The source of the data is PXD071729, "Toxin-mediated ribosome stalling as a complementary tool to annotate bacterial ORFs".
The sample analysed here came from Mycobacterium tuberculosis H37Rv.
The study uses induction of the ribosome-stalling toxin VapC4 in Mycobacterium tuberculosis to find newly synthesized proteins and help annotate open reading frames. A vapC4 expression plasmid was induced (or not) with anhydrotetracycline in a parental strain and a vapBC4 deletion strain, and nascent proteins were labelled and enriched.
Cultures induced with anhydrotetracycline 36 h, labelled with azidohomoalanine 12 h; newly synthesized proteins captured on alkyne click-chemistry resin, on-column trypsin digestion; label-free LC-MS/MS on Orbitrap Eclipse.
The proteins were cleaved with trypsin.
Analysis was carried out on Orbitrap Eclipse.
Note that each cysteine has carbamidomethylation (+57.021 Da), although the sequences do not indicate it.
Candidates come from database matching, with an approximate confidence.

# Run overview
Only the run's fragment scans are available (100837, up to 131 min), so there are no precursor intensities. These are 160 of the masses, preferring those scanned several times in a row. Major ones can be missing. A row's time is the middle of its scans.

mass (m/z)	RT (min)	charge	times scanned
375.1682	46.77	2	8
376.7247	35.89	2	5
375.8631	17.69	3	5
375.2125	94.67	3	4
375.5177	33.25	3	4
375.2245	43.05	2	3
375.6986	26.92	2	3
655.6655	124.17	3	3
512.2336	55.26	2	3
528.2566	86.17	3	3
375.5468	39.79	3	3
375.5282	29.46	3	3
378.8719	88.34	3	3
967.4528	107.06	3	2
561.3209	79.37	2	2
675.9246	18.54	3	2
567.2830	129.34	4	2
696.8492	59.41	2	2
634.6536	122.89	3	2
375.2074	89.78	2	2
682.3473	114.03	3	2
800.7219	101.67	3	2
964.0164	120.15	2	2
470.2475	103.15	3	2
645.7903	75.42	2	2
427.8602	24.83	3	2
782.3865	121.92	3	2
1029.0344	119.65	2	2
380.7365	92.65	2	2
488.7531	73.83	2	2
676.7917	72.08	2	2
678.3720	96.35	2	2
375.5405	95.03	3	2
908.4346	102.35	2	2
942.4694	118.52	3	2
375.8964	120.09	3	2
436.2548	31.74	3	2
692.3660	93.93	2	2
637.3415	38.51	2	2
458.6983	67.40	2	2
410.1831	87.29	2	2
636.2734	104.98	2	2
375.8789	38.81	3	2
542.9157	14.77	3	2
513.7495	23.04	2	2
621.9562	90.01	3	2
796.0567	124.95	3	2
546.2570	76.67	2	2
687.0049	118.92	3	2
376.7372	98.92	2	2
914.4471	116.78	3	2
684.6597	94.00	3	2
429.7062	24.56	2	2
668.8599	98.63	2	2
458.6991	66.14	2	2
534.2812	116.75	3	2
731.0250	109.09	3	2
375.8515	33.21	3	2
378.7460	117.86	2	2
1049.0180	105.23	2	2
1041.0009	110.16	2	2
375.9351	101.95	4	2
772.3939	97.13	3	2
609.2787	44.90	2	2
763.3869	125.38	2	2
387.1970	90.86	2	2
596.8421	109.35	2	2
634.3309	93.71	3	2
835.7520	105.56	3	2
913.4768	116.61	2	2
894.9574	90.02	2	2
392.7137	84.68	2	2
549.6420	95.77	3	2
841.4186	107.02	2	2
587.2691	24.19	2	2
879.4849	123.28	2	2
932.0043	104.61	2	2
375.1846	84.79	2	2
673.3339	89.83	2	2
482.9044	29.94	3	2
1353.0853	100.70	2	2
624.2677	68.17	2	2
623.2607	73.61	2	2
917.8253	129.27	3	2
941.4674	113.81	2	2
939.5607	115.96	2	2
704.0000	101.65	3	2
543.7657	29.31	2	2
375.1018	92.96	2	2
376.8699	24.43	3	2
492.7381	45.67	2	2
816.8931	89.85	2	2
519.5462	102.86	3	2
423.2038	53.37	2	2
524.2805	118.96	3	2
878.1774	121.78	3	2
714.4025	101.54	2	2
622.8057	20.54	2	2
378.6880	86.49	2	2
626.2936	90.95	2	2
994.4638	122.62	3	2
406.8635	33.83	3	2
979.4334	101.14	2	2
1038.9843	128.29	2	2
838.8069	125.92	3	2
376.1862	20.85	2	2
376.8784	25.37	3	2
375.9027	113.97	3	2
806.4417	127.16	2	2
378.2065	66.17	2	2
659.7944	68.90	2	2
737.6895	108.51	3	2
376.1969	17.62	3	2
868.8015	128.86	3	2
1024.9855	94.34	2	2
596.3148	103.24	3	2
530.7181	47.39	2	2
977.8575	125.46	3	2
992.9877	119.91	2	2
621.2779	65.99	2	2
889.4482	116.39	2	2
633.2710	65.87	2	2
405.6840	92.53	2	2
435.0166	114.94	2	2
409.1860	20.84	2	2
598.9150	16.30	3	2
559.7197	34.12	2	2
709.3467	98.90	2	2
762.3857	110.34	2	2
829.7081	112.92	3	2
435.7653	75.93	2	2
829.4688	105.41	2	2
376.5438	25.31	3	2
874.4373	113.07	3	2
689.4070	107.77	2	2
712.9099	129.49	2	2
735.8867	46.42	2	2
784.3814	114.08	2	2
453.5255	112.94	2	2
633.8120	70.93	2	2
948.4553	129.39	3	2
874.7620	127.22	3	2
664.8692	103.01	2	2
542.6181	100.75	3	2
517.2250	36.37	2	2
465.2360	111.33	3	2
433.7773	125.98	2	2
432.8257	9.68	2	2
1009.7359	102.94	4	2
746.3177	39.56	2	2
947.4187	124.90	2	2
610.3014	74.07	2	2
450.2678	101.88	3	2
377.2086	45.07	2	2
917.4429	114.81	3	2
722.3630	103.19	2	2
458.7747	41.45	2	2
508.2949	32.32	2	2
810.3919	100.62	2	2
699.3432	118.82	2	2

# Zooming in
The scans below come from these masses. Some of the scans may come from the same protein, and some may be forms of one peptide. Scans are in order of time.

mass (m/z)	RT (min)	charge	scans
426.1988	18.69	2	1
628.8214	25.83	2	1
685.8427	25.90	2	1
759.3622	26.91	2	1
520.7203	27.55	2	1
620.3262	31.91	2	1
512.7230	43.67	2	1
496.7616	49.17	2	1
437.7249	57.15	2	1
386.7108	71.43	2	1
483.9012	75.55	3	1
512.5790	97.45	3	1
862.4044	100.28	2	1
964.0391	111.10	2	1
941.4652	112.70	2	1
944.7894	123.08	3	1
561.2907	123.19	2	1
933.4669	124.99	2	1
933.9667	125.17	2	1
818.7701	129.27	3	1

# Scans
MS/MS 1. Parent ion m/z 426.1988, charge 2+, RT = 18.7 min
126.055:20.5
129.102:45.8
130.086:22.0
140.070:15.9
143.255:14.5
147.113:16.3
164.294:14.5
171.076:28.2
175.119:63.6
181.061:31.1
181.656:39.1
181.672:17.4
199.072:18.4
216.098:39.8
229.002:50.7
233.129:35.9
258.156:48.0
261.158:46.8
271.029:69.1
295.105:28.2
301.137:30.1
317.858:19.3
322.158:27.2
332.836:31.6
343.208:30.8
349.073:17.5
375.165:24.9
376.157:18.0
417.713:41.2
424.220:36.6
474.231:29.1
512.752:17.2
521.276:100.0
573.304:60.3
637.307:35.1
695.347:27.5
Sequence: ESNPYNK, probability 0.95
From: ATP-dependent Clp protease proteolytic subunit 2 (clpP2, P9WPC3)
Ions assigned: y4 521.276, y2 261.158, y1-H2O 129.102, y3 424.220, y1-NH3 130.086, b2-H2O 199.072, y1 147.113

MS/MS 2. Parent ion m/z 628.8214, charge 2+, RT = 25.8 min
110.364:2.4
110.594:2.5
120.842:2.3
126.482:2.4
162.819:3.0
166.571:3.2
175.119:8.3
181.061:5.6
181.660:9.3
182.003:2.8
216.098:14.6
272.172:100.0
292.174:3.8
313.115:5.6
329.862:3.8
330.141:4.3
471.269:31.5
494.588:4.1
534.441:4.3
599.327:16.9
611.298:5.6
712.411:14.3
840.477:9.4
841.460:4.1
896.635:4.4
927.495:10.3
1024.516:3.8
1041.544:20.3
Sequence: SQNSQIQPQAR, probability 0.99
From: ATP-dependent Clp protease proteolytic subunit 2 (clpP2, P9WPC3)
Ions assigned: y4 471.269, y9 1041.544, y5 599.327, b2 216.098, y6 712.411, y8 927.495, y7 840.477, y1 175.119, b3-NH3 313.115, b3 330.141, y9-NH3 1024.516

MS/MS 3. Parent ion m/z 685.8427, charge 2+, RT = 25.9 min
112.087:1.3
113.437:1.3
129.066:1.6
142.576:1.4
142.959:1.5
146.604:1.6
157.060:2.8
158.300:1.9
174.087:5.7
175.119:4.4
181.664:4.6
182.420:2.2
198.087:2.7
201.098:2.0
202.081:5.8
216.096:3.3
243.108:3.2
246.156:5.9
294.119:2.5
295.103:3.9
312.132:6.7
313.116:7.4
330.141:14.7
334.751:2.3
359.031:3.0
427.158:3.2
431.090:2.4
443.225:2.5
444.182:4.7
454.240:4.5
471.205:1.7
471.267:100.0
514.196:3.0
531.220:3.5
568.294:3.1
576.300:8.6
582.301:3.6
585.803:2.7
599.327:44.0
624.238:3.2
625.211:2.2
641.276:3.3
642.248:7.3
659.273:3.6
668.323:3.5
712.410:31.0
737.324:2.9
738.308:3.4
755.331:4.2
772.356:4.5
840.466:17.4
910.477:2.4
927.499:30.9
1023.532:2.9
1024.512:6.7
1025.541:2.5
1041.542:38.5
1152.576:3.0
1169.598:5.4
Against scan 2, the neutral mass is about 114.04 Da heavier. The peaks in common include that scan's y1, y4, y5, y6, y7, y8 and y9. Moved by the same mass: scan 2's b2 to 330.141 (b3 here), b3 to 444.182 (b4 here).
Sequence: NSQNSQIQPQAR, probability 0.99
From: ATP-dependent Clp protease proteolytic subunit 2 (clpP2, P9WPC3)
Ions assigned: y4 471.267, y5 599.327, y9 1041.542, y6 712.410, y8 927.499, y7 840.466, b3 330.141, y10-H2O 2+ 576.300, b3-NH3 313.116, b6-NH3 642.248, y9-NH3 1024.512, b3-H2O 312.132, y2 246.156, b2 202.081, a2 174.087, y10 1169.598, b4 444.182, b7 772.356, y4-NH3 454.240, y1 175.119, b7-NH3 755.331, b6 659.273, y5-NH3 582.301, b5 531.220, internal-SQ 216.096, internal-QN 243.108, b4-NH3 427.158, y10-NH3 1152.576, y9-H2O 1023.532, internal-SQ-H2O 198.087, internal-NSQI 443.225, y8-NH3 910.477, R-NH3 immonium 112.087

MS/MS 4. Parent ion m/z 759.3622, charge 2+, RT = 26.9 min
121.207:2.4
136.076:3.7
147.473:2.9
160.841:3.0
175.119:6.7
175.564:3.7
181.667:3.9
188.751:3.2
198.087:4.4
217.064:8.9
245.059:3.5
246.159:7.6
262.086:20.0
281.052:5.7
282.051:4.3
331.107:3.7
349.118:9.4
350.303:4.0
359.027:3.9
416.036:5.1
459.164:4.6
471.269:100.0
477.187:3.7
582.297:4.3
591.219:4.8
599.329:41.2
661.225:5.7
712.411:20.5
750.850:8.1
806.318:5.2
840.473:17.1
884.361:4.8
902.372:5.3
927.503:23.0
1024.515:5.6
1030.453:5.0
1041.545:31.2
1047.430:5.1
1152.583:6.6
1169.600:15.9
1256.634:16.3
Against scan 3, this peptide measures about 147.04 Da heavier. Recurring here: that scan's y2, y4, y5, y6, y7, y8, y9 and y10. Moved by the same mass: scan 3's b2 to 349.118 (b3 here), b4 to 591.219 (b5 here), b6 to 806.318 (b7 here).
Sequence: M(ox)NSQNSQIQPQAR, probability 0.99
From: ATP-dependent Clp protease proteolytic subunit 2 (clpP2, P9WPC3)
Ions assigned: y4 471.269, y5 599.329, y9 1041.545, y8 927.503, y6 712.411, b2 262.086, y7 840.473, y11 1256.634, y10 1169.600, b3 349.118, prec-NH3 2+ 750.850, y2 246.159, y1 175.119, y10-NH3 1152.583, b6-NH3 661.225, y9-NH3 1024.515, b8-NH3 902.372, b7 806.318, b5 591.219, b4-H2O 459.164, b2-CH4SO 198.087, y5-NH3 582.297, b3-H2O 331.107, b2-NH3 245.059

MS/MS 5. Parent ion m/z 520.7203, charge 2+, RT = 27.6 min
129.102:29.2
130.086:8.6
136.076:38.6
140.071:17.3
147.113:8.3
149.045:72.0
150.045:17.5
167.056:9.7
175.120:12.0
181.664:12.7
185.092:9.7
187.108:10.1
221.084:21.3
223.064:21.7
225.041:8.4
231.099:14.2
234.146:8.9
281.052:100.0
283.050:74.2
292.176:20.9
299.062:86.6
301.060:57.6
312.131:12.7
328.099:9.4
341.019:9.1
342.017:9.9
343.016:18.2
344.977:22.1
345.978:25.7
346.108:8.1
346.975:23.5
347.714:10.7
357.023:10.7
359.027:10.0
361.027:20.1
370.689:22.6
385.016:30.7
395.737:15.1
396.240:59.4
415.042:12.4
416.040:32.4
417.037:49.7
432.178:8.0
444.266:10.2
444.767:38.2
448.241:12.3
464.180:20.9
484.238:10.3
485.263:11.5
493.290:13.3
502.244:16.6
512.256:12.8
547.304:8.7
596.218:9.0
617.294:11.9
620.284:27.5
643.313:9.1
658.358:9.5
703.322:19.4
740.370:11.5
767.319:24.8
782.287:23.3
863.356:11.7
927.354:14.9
Sequence: ICM(ox)GCEVR, probability 0.90
From: Transcriptional regulator WhiB2 (whiB2, O53353)
Ions assigned: y5 620.284, y6 767.319, y7 2+ 464.180, y6-CH4SO 703.322, y7 927.354, y1 175.120, y7-CH4SO 863.356, y7-CH4SO 2+ 432.178

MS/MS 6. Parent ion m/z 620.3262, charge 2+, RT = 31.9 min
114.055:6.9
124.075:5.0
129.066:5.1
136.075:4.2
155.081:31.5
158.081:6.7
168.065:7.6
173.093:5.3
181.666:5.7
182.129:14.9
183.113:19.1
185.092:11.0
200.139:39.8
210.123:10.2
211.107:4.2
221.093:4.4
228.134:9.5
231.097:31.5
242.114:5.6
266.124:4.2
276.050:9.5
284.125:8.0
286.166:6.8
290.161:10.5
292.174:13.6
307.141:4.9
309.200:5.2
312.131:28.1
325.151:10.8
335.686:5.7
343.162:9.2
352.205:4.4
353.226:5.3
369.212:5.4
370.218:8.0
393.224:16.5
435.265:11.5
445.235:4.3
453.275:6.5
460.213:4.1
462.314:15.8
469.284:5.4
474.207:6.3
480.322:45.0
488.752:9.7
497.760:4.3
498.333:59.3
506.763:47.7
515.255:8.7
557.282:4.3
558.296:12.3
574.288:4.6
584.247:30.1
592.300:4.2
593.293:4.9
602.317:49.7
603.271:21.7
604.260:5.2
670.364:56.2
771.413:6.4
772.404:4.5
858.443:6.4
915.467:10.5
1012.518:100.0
Sequence: QVPGSTPAAAGAGR, probability 0.90
From: Probable transmembrane protein (Rv1234, O50451)
Ions assigned: y12 1012.518, y8 670.364, y12 2+ 506.763, a2 200.139, y11 915.467, b2-H2O 210.123, b2 228.134, internal-PGST 343.162, y9 771.413, y10 858.443, y8 2+ 335.686, internal-PGS 242.114, y12-H2O 2+ 497.760, b2-NH3 211.107

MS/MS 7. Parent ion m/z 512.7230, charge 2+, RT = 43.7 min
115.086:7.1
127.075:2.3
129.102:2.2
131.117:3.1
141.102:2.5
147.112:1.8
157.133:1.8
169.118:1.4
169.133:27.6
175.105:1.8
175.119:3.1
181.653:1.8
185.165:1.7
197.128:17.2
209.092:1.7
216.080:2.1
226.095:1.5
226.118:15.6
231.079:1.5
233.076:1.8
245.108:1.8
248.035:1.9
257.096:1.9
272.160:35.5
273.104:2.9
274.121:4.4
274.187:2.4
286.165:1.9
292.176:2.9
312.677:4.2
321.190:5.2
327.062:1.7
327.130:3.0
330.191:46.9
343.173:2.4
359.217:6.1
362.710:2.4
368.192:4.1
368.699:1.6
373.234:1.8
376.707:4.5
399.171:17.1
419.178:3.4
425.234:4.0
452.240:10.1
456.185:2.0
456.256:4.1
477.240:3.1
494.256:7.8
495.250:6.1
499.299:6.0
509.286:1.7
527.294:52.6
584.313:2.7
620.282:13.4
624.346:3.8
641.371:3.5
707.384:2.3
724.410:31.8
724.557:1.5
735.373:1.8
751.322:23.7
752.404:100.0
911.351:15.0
Compared with scan 5, the neutral mass is about 15.99 Da lighter. The peaks in common include scan 5's y1 and y5. Shifted by that mass, divided by the ion's charge: scan 5's y6 to 751.322, y7 to 911.351, y7 2+ to 456.185.
Sequence: ICMGCEVR, probability 0.90
From: Transcriptional regulator WhiB2 (whiB2, O53353)
Ions assigned: y6 751.322, y7 911.351, y5 620.282, b2 274.121, y1 175.119, y2 274.187, y7 2+ 456.185

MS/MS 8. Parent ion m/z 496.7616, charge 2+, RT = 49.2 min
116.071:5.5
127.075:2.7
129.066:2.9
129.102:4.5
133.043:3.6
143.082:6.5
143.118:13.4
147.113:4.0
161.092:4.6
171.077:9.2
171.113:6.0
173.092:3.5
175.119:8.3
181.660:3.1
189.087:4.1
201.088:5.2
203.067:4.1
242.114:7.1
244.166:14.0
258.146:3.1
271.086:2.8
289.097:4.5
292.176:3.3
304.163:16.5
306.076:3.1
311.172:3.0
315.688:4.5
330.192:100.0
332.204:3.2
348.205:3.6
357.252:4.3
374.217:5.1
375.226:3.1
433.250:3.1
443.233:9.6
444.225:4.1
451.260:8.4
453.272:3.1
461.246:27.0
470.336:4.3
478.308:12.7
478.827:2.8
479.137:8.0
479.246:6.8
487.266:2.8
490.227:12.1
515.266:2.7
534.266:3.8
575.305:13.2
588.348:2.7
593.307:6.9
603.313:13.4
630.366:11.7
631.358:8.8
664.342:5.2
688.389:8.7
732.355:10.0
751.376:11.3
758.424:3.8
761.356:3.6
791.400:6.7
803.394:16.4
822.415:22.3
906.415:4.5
Sequence: AVASAFEAAR, probability 0.99
From: Uncharacterized PPE family protein PPE62 (PPE62, P9WHX7)
Ions assigned: y9 2+ 461.246, y8 822.415, a2 143.118, y7 751.376, y1 175.119, y5 593.307, b2 171.113, y6 664.342, b4-H2O 311.172
Another precursor seems to contribute: STAELADER, charge 2, m/z 496.24; its peaks: b2 189.087, y2 304.163, y4 490.227, y5 603.313, y6 732.355, y7 803.394

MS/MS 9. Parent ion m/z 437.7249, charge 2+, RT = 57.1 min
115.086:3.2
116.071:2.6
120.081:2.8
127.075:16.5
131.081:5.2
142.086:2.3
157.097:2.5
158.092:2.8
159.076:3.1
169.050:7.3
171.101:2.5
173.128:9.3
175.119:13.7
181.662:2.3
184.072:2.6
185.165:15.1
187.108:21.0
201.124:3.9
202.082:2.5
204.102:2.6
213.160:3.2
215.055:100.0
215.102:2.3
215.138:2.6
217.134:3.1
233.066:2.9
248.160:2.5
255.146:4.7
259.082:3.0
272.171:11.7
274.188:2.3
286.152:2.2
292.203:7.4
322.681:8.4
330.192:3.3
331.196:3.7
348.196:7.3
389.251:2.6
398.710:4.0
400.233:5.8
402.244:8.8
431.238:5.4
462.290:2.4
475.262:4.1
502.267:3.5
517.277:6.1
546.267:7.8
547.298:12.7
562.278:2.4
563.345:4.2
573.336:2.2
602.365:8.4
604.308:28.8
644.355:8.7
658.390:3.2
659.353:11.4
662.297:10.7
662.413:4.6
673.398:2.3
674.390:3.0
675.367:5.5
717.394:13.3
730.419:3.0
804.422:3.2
Sequence: (ac)-TSPFQPR, probability 0.99
From: Probable transmembrane protein (Rv1234, O50451)
Ions assigned: y1 175.119, y4 547.298, y2 272.171, y5 644.355, y5 2+ 322.681, y3 400.233, y2-NH3 255.146, F immonium 120.081, y1-NH3 158.092, a1 116.071
Another precursor seems to contribute: ASLSDQVR, charge 2, m/z 438.23; its peaks: b2 159.076, y2 274.188, y3 402.244, y4 517.277, y5 604.308, y6 717.394, y7 804.422

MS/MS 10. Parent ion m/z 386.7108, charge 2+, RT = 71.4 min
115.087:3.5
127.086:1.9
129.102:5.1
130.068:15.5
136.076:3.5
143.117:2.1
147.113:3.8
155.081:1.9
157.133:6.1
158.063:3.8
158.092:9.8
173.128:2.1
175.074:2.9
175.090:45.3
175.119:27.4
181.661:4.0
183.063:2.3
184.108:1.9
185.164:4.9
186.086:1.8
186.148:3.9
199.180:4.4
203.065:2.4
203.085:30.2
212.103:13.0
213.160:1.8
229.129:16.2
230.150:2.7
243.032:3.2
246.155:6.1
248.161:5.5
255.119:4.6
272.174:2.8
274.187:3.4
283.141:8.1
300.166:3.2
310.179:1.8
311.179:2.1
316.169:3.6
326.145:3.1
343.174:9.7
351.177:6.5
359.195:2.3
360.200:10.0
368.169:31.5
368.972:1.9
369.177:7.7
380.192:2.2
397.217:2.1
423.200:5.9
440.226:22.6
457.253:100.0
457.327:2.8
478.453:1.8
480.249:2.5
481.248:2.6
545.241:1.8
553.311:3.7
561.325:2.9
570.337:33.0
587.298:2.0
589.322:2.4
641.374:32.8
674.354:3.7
Sequence: MALPNAR, probability 0.99
From: ATP-dependent Clp protease proteolytic subunit 2 (clpP2, P9WPC3)
Ions assigned: y4 457.253, a2 175.090, y5 570.337, y6 641.374, b2 203.085, y1 175.119, y4-NH3 440.226, y4 2+ 229.129, internal-PN 212.103, y3 360.200, y1-NH3 158.092, y3-NH3 343.174, internal-PNA 283.141, y2 246.155, y5-NH3 553.311, b3 316.169, internal-PN-CO 184.108, internal-NA 186.086

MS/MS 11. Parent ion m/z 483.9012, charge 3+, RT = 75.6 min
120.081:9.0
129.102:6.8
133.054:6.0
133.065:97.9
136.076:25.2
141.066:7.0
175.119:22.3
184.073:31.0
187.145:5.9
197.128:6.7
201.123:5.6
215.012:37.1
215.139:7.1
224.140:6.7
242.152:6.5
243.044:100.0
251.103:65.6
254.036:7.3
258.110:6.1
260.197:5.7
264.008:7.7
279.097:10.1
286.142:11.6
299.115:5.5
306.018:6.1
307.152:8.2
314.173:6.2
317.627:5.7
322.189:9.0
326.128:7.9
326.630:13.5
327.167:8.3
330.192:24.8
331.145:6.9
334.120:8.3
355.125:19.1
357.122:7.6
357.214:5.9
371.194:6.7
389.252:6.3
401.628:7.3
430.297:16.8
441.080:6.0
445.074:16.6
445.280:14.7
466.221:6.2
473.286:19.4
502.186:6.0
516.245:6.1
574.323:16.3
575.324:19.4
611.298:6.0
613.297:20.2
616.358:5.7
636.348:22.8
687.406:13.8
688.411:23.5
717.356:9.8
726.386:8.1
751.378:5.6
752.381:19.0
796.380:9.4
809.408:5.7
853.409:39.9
Sequence: no reliable match

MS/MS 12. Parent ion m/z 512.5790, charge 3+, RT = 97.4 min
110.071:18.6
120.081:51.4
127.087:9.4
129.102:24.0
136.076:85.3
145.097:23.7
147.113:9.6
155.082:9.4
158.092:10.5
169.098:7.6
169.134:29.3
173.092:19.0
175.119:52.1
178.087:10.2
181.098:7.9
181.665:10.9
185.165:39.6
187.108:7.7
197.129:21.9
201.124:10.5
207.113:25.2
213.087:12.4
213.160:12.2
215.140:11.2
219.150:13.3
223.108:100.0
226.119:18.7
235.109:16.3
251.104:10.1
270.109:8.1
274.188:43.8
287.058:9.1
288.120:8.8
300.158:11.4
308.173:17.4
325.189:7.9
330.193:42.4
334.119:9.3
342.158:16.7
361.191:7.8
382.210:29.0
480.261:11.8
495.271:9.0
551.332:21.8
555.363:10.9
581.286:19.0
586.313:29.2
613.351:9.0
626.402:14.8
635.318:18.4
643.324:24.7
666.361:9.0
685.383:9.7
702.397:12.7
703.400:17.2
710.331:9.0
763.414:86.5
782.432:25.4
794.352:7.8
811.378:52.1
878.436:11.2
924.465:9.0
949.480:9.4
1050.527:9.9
Sequence: SYYATADPDTFRK as its M+1 isotope, probability 0.90
From: NADP-dependent alcohol dehydrogenase C (adhC, P9WQC5)
Ions assigned: a2 223.108, y6 763.414, Y immonium 136.076, F immonium 120.081, y6 2+ 382.210, y1-H2O 129.102, y4 551.332, y7 878.436, b2 251.104, y9 1050.527, y1 147.113, y8 949.480, y5 666.361, internal-TAD 288.120, internal-TAD-H2O 270.109

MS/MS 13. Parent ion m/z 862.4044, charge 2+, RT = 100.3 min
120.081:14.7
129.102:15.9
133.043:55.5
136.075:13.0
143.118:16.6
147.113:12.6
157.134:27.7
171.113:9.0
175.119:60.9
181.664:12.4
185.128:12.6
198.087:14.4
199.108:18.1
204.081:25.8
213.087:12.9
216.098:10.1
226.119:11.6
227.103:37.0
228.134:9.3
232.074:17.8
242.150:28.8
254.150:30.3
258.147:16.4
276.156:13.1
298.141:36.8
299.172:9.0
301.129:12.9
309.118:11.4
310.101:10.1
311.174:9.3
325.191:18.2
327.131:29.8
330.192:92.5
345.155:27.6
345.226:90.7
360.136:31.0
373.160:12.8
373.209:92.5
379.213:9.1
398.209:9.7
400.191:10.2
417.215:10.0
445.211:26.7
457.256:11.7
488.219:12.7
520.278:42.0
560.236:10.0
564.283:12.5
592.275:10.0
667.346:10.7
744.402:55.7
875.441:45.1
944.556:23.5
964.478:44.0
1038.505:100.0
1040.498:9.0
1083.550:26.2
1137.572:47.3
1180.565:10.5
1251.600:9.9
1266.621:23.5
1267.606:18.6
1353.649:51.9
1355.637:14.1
Sequence: ALCAQTDPEAFFPEK, probability 0.99
From: Transcriptional regulator WhiB2 (whiB2, O53353)
Ions assigned: y3 373.209, C(cam) immonium 133.043, y8 964.478, y4 520.278, a2 157.134, b3 345.155, y2-H2O 258.147, y1-H2O 129.102, F immonium 120.081, y2 276.156, b2 185.128, y1 147.113, y5 667.346
Another precursor seems to contribute: AGIQSEVYMGNLDAVR, charge 2, m/z 861.93; its peaks: y1 175.119, b3 242.150, y3 345.226, y7 744.402, y8 875.441, y9 1038.505, y10 1137.572, y11 1266.621, y12 1353.649

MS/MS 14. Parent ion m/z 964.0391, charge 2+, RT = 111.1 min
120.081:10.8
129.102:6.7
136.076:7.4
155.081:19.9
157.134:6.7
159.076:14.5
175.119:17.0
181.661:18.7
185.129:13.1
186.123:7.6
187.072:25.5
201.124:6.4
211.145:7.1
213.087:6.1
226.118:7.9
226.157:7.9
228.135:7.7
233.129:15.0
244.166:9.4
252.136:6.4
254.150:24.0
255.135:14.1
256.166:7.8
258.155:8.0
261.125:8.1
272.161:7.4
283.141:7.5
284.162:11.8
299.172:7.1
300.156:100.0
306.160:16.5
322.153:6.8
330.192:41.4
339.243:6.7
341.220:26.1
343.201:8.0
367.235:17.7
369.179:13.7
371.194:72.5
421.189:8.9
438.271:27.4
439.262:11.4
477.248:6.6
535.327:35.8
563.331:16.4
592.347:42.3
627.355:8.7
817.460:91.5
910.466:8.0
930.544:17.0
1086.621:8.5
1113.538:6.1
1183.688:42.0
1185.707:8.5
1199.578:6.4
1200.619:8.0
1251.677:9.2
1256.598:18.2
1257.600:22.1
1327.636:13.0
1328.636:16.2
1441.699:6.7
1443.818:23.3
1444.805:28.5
Sequence: DALALPYPGVLPQGPPPPK, probability 0.99
From: Ribonuclease PH (rph, P9WGZ7)
Ions assigned: b3 300.156, y8 817.460, b4 371.194, y6 592.347, y12 1183.688, y5 535.327, y4 438.271, y3 341.220, b2 187.072, internal-PGV 254.150, internal-PG 155.081, internal-PGVL 367.235, y9 930.544, internal-PY-CO 233.129, a2 159.076, internal-AL 185.129, y2 244.166, internal-PYPGVL 627.355, internal-PY 261.125, a4 343.201, y2-H2O 226.157, internal-PQ 226.118, internal-ALA 256.166, internal-PQG 283.141, Y immonium 136.076, a3 272.161, internal-LP 211.145, internal-AL-CO 157.134, y1-H2O 129.102, internal-PQGPP 477.248, internal-GPP 252.136

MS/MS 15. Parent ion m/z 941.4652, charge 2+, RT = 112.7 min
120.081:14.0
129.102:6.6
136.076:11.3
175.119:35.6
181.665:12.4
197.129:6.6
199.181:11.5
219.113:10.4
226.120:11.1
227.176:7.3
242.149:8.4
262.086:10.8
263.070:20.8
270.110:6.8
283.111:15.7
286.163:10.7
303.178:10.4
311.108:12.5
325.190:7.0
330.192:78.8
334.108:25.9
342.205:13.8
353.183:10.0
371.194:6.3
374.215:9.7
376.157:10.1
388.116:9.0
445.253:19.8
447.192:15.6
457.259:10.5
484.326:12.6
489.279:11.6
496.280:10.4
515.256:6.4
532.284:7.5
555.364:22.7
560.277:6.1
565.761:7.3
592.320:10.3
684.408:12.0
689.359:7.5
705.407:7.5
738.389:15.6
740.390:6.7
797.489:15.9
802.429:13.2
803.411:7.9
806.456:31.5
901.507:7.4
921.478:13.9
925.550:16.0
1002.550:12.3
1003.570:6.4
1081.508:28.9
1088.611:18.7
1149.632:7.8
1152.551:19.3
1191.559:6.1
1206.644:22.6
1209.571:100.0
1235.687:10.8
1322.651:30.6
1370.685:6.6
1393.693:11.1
Sequence: LLDM(ox)ALGACDTLFAAQR, probability 0.99
From: Ribonuclease PH (rph, P9WGZ7)
Ions assigned: y11 1209.571, y1 175.119, y7 806.456, y12 1322.651, y9 1081.508, internal-DM(ox)A 334.108, y4 445.253, y10 1152.551, internal-LDM(ox)A 447.192, F immonium 120.081, y8 921.478, b3 342.205, a2 199.181, y13 1393.693, b5-CH4SO 496.280, y2 303.178, y5 592.320, internal-LDM(ox) 376.157, y3 374.215, internal-ALG 242.149, y6 705.407, a5 532.284, b2 227.176, y11-H2O 1191.559, b5 560.277

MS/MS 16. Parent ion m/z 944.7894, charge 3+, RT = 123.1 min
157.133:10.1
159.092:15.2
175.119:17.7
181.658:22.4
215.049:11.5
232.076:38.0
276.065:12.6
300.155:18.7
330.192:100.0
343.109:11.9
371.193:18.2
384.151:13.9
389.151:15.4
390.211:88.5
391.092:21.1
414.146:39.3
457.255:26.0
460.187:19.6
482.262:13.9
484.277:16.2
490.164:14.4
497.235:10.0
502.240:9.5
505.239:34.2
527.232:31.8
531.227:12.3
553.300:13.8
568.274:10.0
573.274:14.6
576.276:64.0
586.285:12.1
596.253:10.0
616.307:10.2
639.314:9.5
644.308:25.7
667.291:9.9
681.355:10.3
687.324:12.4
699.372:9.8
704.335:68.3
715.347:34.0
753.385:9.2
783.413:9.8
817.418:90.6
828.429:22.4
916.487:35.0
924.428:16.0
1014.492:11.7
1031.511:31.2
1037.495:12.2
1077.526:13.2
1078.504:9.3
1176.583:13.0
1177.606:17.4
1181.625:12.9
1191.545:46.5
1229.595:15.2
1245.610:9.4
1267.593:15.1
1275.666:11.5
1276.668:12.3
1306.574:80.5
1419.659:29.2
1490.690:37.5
Sequence: ACIDLAALGENTIAIDCDVLQADGGTR, probability 0.99
From: Ribonuclease PH (rph, P9WGZ7)
Ions assigned: y8 817.418, y4 390.211, y12 1306.574, y7 704.335, y6 576.276, y11 1191.545, b2 232.076, y14 1490.690, y9 916.487, y5 505.239, b7 715.347, y10 1031.511, y13 1419.659, b6 644.308, b8 828.429, internal-DCD 391.092, b4 460.187, internal-DLA 300.155, internal-DLAA 371.193, y1 175.119, internal-CID 389.151, b12 1229.595, b5 573.274, internal-DCDV 490.164, internal-DC 276.065, b10 1014.492

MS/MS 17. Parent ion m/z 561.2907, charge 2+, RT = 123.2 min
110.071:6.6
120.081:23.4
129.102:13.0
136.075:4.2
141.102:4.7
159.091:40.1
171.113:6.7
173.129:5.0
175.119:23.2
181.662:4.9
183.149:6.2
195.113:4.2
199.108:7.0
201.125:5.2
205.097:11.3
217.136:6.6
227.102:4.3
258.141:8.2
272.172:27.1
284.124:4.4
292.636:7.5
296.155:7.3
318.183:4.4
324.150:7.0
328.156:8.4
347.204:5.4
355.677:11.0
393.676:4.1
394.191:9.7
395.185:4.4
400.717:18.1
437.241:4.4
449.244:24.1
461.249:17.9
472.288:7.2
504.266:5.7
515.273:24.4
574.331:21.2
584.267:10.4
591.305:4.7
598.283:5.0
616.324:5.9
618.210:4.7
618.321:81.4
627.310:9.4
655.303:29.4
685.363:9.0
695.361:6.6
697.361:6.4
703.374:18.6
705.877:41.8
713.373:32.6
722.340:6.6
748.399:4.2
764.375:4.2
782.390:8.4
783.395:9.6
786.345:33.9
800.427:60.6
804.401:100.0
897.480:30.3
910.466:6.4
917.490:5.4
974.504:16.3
Sequence: FGIWGGLSER, probability 0.99
From: Transcriptional regulator WhiB2 (whiB2, O53353)
Ions assigned: y7 804.401, y6 618.321, W immonium 159.091, b7-H2O 713.373, F immonium 120.081, y1 175.119, y9 974.504, b2 205.097, y7-NH3 2+ 394.191, b4 504.266, y8 917.490, b3 318.183
Another precursor seems to contribute: MLWHAM(ox)PPELNTAR, charge 3, m/z 561.61; its peaks: y3 347.204, y4 461.249, y5 574.331, y6 703.374, b6 786.345, y7 800.427, y8 897.480

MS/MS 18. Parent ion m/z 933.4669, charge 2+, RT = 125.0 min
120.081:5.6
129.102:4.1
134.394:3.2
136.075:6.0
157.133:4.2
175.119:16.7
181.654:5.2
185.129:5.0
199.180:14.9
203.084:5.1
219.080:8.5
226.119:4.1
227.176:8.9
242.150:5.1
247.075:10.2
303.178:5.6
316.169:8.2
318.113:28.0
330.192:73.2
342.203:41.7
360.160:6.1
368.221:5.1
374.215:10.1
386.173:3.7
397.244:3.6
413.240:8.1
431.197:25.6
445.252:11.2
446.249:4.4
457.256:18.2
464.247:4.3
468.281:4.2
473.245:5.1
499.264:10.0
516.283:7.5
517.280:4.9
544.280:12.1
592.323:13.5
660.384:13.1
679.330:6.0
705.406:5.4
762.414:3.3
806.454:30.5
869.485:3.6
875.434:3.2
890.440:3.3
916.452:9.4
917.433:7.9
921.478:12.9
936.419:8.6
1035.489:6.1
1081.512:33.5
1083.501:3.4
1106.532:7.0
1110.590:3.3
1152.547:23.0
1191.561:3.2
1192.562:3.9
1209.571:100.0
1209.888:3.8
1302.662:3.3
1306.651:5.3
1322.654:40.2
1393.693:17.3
Relative to scan 15, the neutral mass is about 16.00 Da lighter. Recurring here: scan 15's y6, y7, y8, y9, y10, y11, y12 and y13. Moved by the same mass: scan 15's b5 to 544.280.
Sequence: LLDMALGACDTLFAAQR, probability 0.99
From: Ribonuclease PH (rph, P9WGZ7)
Ions assigned: y11 1209.571, b3 342.203, y12 1322.654, y9 1081.512, y7 806.454, internal-DMA 318.113, internal-LDMA 431.197, y10 1152.547, y13 1393.693, y1 175.119, a2 199.180, y5 592.323, y8 921.478, b5 544.280, y4 445.252, internal-DM 247.075, y3 374.215, b2 227.176, internal-DM-CO 219.080, internal-MAL 316.169, a5 516.283, internal-LDM 360.160, y2 303.178, F immonium 120.081, y6 705.406, b4 473.245, internal-ALG 242.150, internal-MA 203.084, internal-AL 185.129, internal-AL-CO 157.133, y11-H2O iso1 1192.562, y11-H2O 1191.561

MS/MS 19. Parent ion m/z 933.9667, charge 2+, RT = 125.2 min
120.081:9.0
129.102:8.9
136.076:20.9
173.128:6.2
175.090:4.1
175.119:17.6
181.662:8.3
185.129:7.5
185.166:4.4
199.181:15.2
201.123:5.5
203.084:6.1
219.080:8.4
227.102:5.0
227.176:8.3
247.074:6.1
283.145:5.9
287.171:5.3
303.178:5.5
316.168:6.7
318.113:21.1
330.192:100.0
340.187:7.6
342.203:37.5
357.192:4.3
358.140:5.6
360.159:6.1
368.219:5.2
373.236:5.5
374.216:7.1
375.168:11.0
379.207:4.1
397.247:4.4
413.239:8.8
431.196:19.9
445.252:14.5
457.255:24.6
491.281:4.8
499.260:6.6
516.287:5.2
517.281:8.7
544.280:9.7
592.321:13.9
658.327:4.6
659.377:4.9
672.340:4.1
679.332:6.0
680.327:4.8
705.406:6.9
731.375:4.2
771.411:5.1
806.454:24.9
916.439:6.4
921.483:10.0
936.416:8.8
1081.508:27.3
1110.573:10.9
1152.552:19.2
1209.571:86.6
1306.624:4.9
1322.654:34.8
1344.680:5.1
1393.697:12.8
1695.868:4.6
Sequence: LLDMALGACDTLFAAQR as its M+1 isotope, probability 0.99
From: Ribonuclease PH (rph, P9WGZ7)
Ions assigned: y11 1209.571, b3 342.203, y12 1322.654, y9 1081.508, y7 806.454, internal-DMA 318.113, internal-LDMA 431.196, y10 1152.552, y1 175.119, a2 199.181, y4 445.252, y5 592.321, y13 1393.697, y8 921.483, b5 544.280, F immonium 120.081, internal-DM-CO 219.080, b2 227.176, internal-AL 185.129, y3 374.216, y6 705.406, internal-MAL 316.168, internal-LDM 360.159, internal-DM 247.074, internal-MA 203.084, y2 303.178, a5 516.287, y3-NH3 357.192, internal-MA-CO 175.090

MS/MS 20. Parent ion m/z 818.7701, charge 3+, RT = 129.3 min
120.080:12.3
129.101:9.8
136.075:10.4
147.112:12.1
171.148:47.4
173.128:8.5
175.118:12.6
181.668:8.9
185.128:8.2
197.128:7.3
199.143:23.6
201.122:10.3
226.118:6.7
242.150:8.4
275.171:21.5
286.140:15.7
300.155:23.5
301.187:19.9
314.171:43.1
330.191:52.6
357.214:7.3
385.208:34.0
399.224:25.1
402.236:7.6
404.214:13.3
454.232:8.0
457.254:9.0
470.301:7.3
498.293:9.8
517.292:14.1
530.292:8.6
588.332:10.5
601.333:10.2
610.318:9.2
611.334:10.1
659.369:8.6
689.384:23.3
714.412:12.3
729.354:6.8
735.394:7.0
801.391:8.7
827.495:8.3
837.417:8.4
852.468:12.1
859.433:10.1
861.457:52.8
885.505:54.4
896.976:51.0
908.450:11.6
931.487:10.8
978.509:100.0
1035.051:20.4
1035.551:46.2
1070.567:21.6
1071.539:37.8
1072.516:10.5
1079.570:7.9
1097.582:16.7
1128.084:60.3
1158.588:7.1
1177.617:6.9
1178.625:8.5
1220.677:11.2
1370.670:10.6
Sequence: VVDALYAPLREEPDPVTALEGAK as its M+1 isotope, probability 0.90
Ions assigned: y18 2+ 978.509, y21 2+ 1128.084, y9 885.505, y16 2+ 861.457, y17 2+ 896.976, a2 171.148, y19 2+ iso1 1035.551, b3 314.171, b4 385.208, internal-VDAL 399.224, b2 199.143, internal-DAL 300.155, y7 689.384, y20 2+ 1070.567, y3 275.171, y19 2+ 1035.051, y11 1097.582, internal-VDA 286.140, y4 404.214, y1 147.112, y6 588.332, Y immonium 136.075, y2-NH3 201.122, y1-H2O 129.101, b5 498.293, internal-AL 185.128, y11-H2O 1079.570, internal-PV 197.128, a4 357.214, y22 2+ 1177.617

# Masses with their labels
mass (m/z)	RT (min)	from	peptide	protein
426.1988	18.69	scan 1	ESNPYNK	clpP2
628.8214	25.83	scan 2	SQNSQIQPQAR	clpP2
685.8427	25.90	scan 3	NSQNSQIQPQAR	clpP2
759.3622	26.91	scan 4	M(ox)NSQNSQIQPQAR	clpP2
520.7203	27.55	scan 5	ICM(ox)GCEVR	whiB2
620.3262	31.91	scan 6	QVPGSTPAAAGAGR	Probable transmembrane protein (O50451)
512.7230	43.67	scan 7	ICMGCEVR	whiB2
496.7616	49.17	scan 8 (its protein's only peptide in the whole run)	AVASAFEAAR	PPE62 (rests on one peptide)
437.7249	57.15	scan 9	(ac)-TSPFQPR	Probable transmembrane protein (O50451)
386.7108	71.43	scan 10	MALPNAR	clpP2
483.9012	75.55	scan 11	unknown	-
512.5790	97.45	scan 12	SYYATADPDTFRK as its M+1 isotope	adhC
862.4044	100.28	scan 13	ALCAQTDPEAFFPEK	whiB2
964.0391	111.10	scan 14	DALALPYPGVLPQGPPPPK	rph
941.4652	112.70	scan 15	LLDM(ox)ALGACDTLFAAQR	rph
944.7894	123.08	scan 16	ACIDLAALGENTIAIDCDVLQADGGTR	rph
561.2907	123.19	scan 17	FGIWGGLSER	whiB2
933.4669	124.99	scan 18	LLDMALGACDTLFAAQR	rph
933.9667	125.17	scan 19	LLDMALGACDTLFAAQR as its M+1 isotope	rph
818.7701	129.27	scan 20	VVDALYAPLREEPDPVTALEGAK as its M+1 isotope	-

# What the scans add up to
- Scans 1, 2, 3, 4 and 10: 5 peptides of ATP-dependent Clp protease proteolytic subunit 2 (clpP2, P9WPC3). These scans cover residues 1-13, 29-35 and 125-131 of its 214 residues.
- Scans 5, 7, 13 and 17: 3 peptides of Transcriptional regulator WhiB2 (whiB2, O53353). These scans cover residues 25-39, 49-56 and 70-79 of its 89 residues.
- Scans 6 and 9: 2 peptides of Probable transmembrane protein (Rv1234, O50451). These scans cover residues 2-22 of its 175 residues.
- Scans 14, 15, 16, 18 and 19: 3 peptides of Ribonuclease PH (rph, P9WGZ7). These scans cover residues 102-128 and 220-255 of its 259 residues.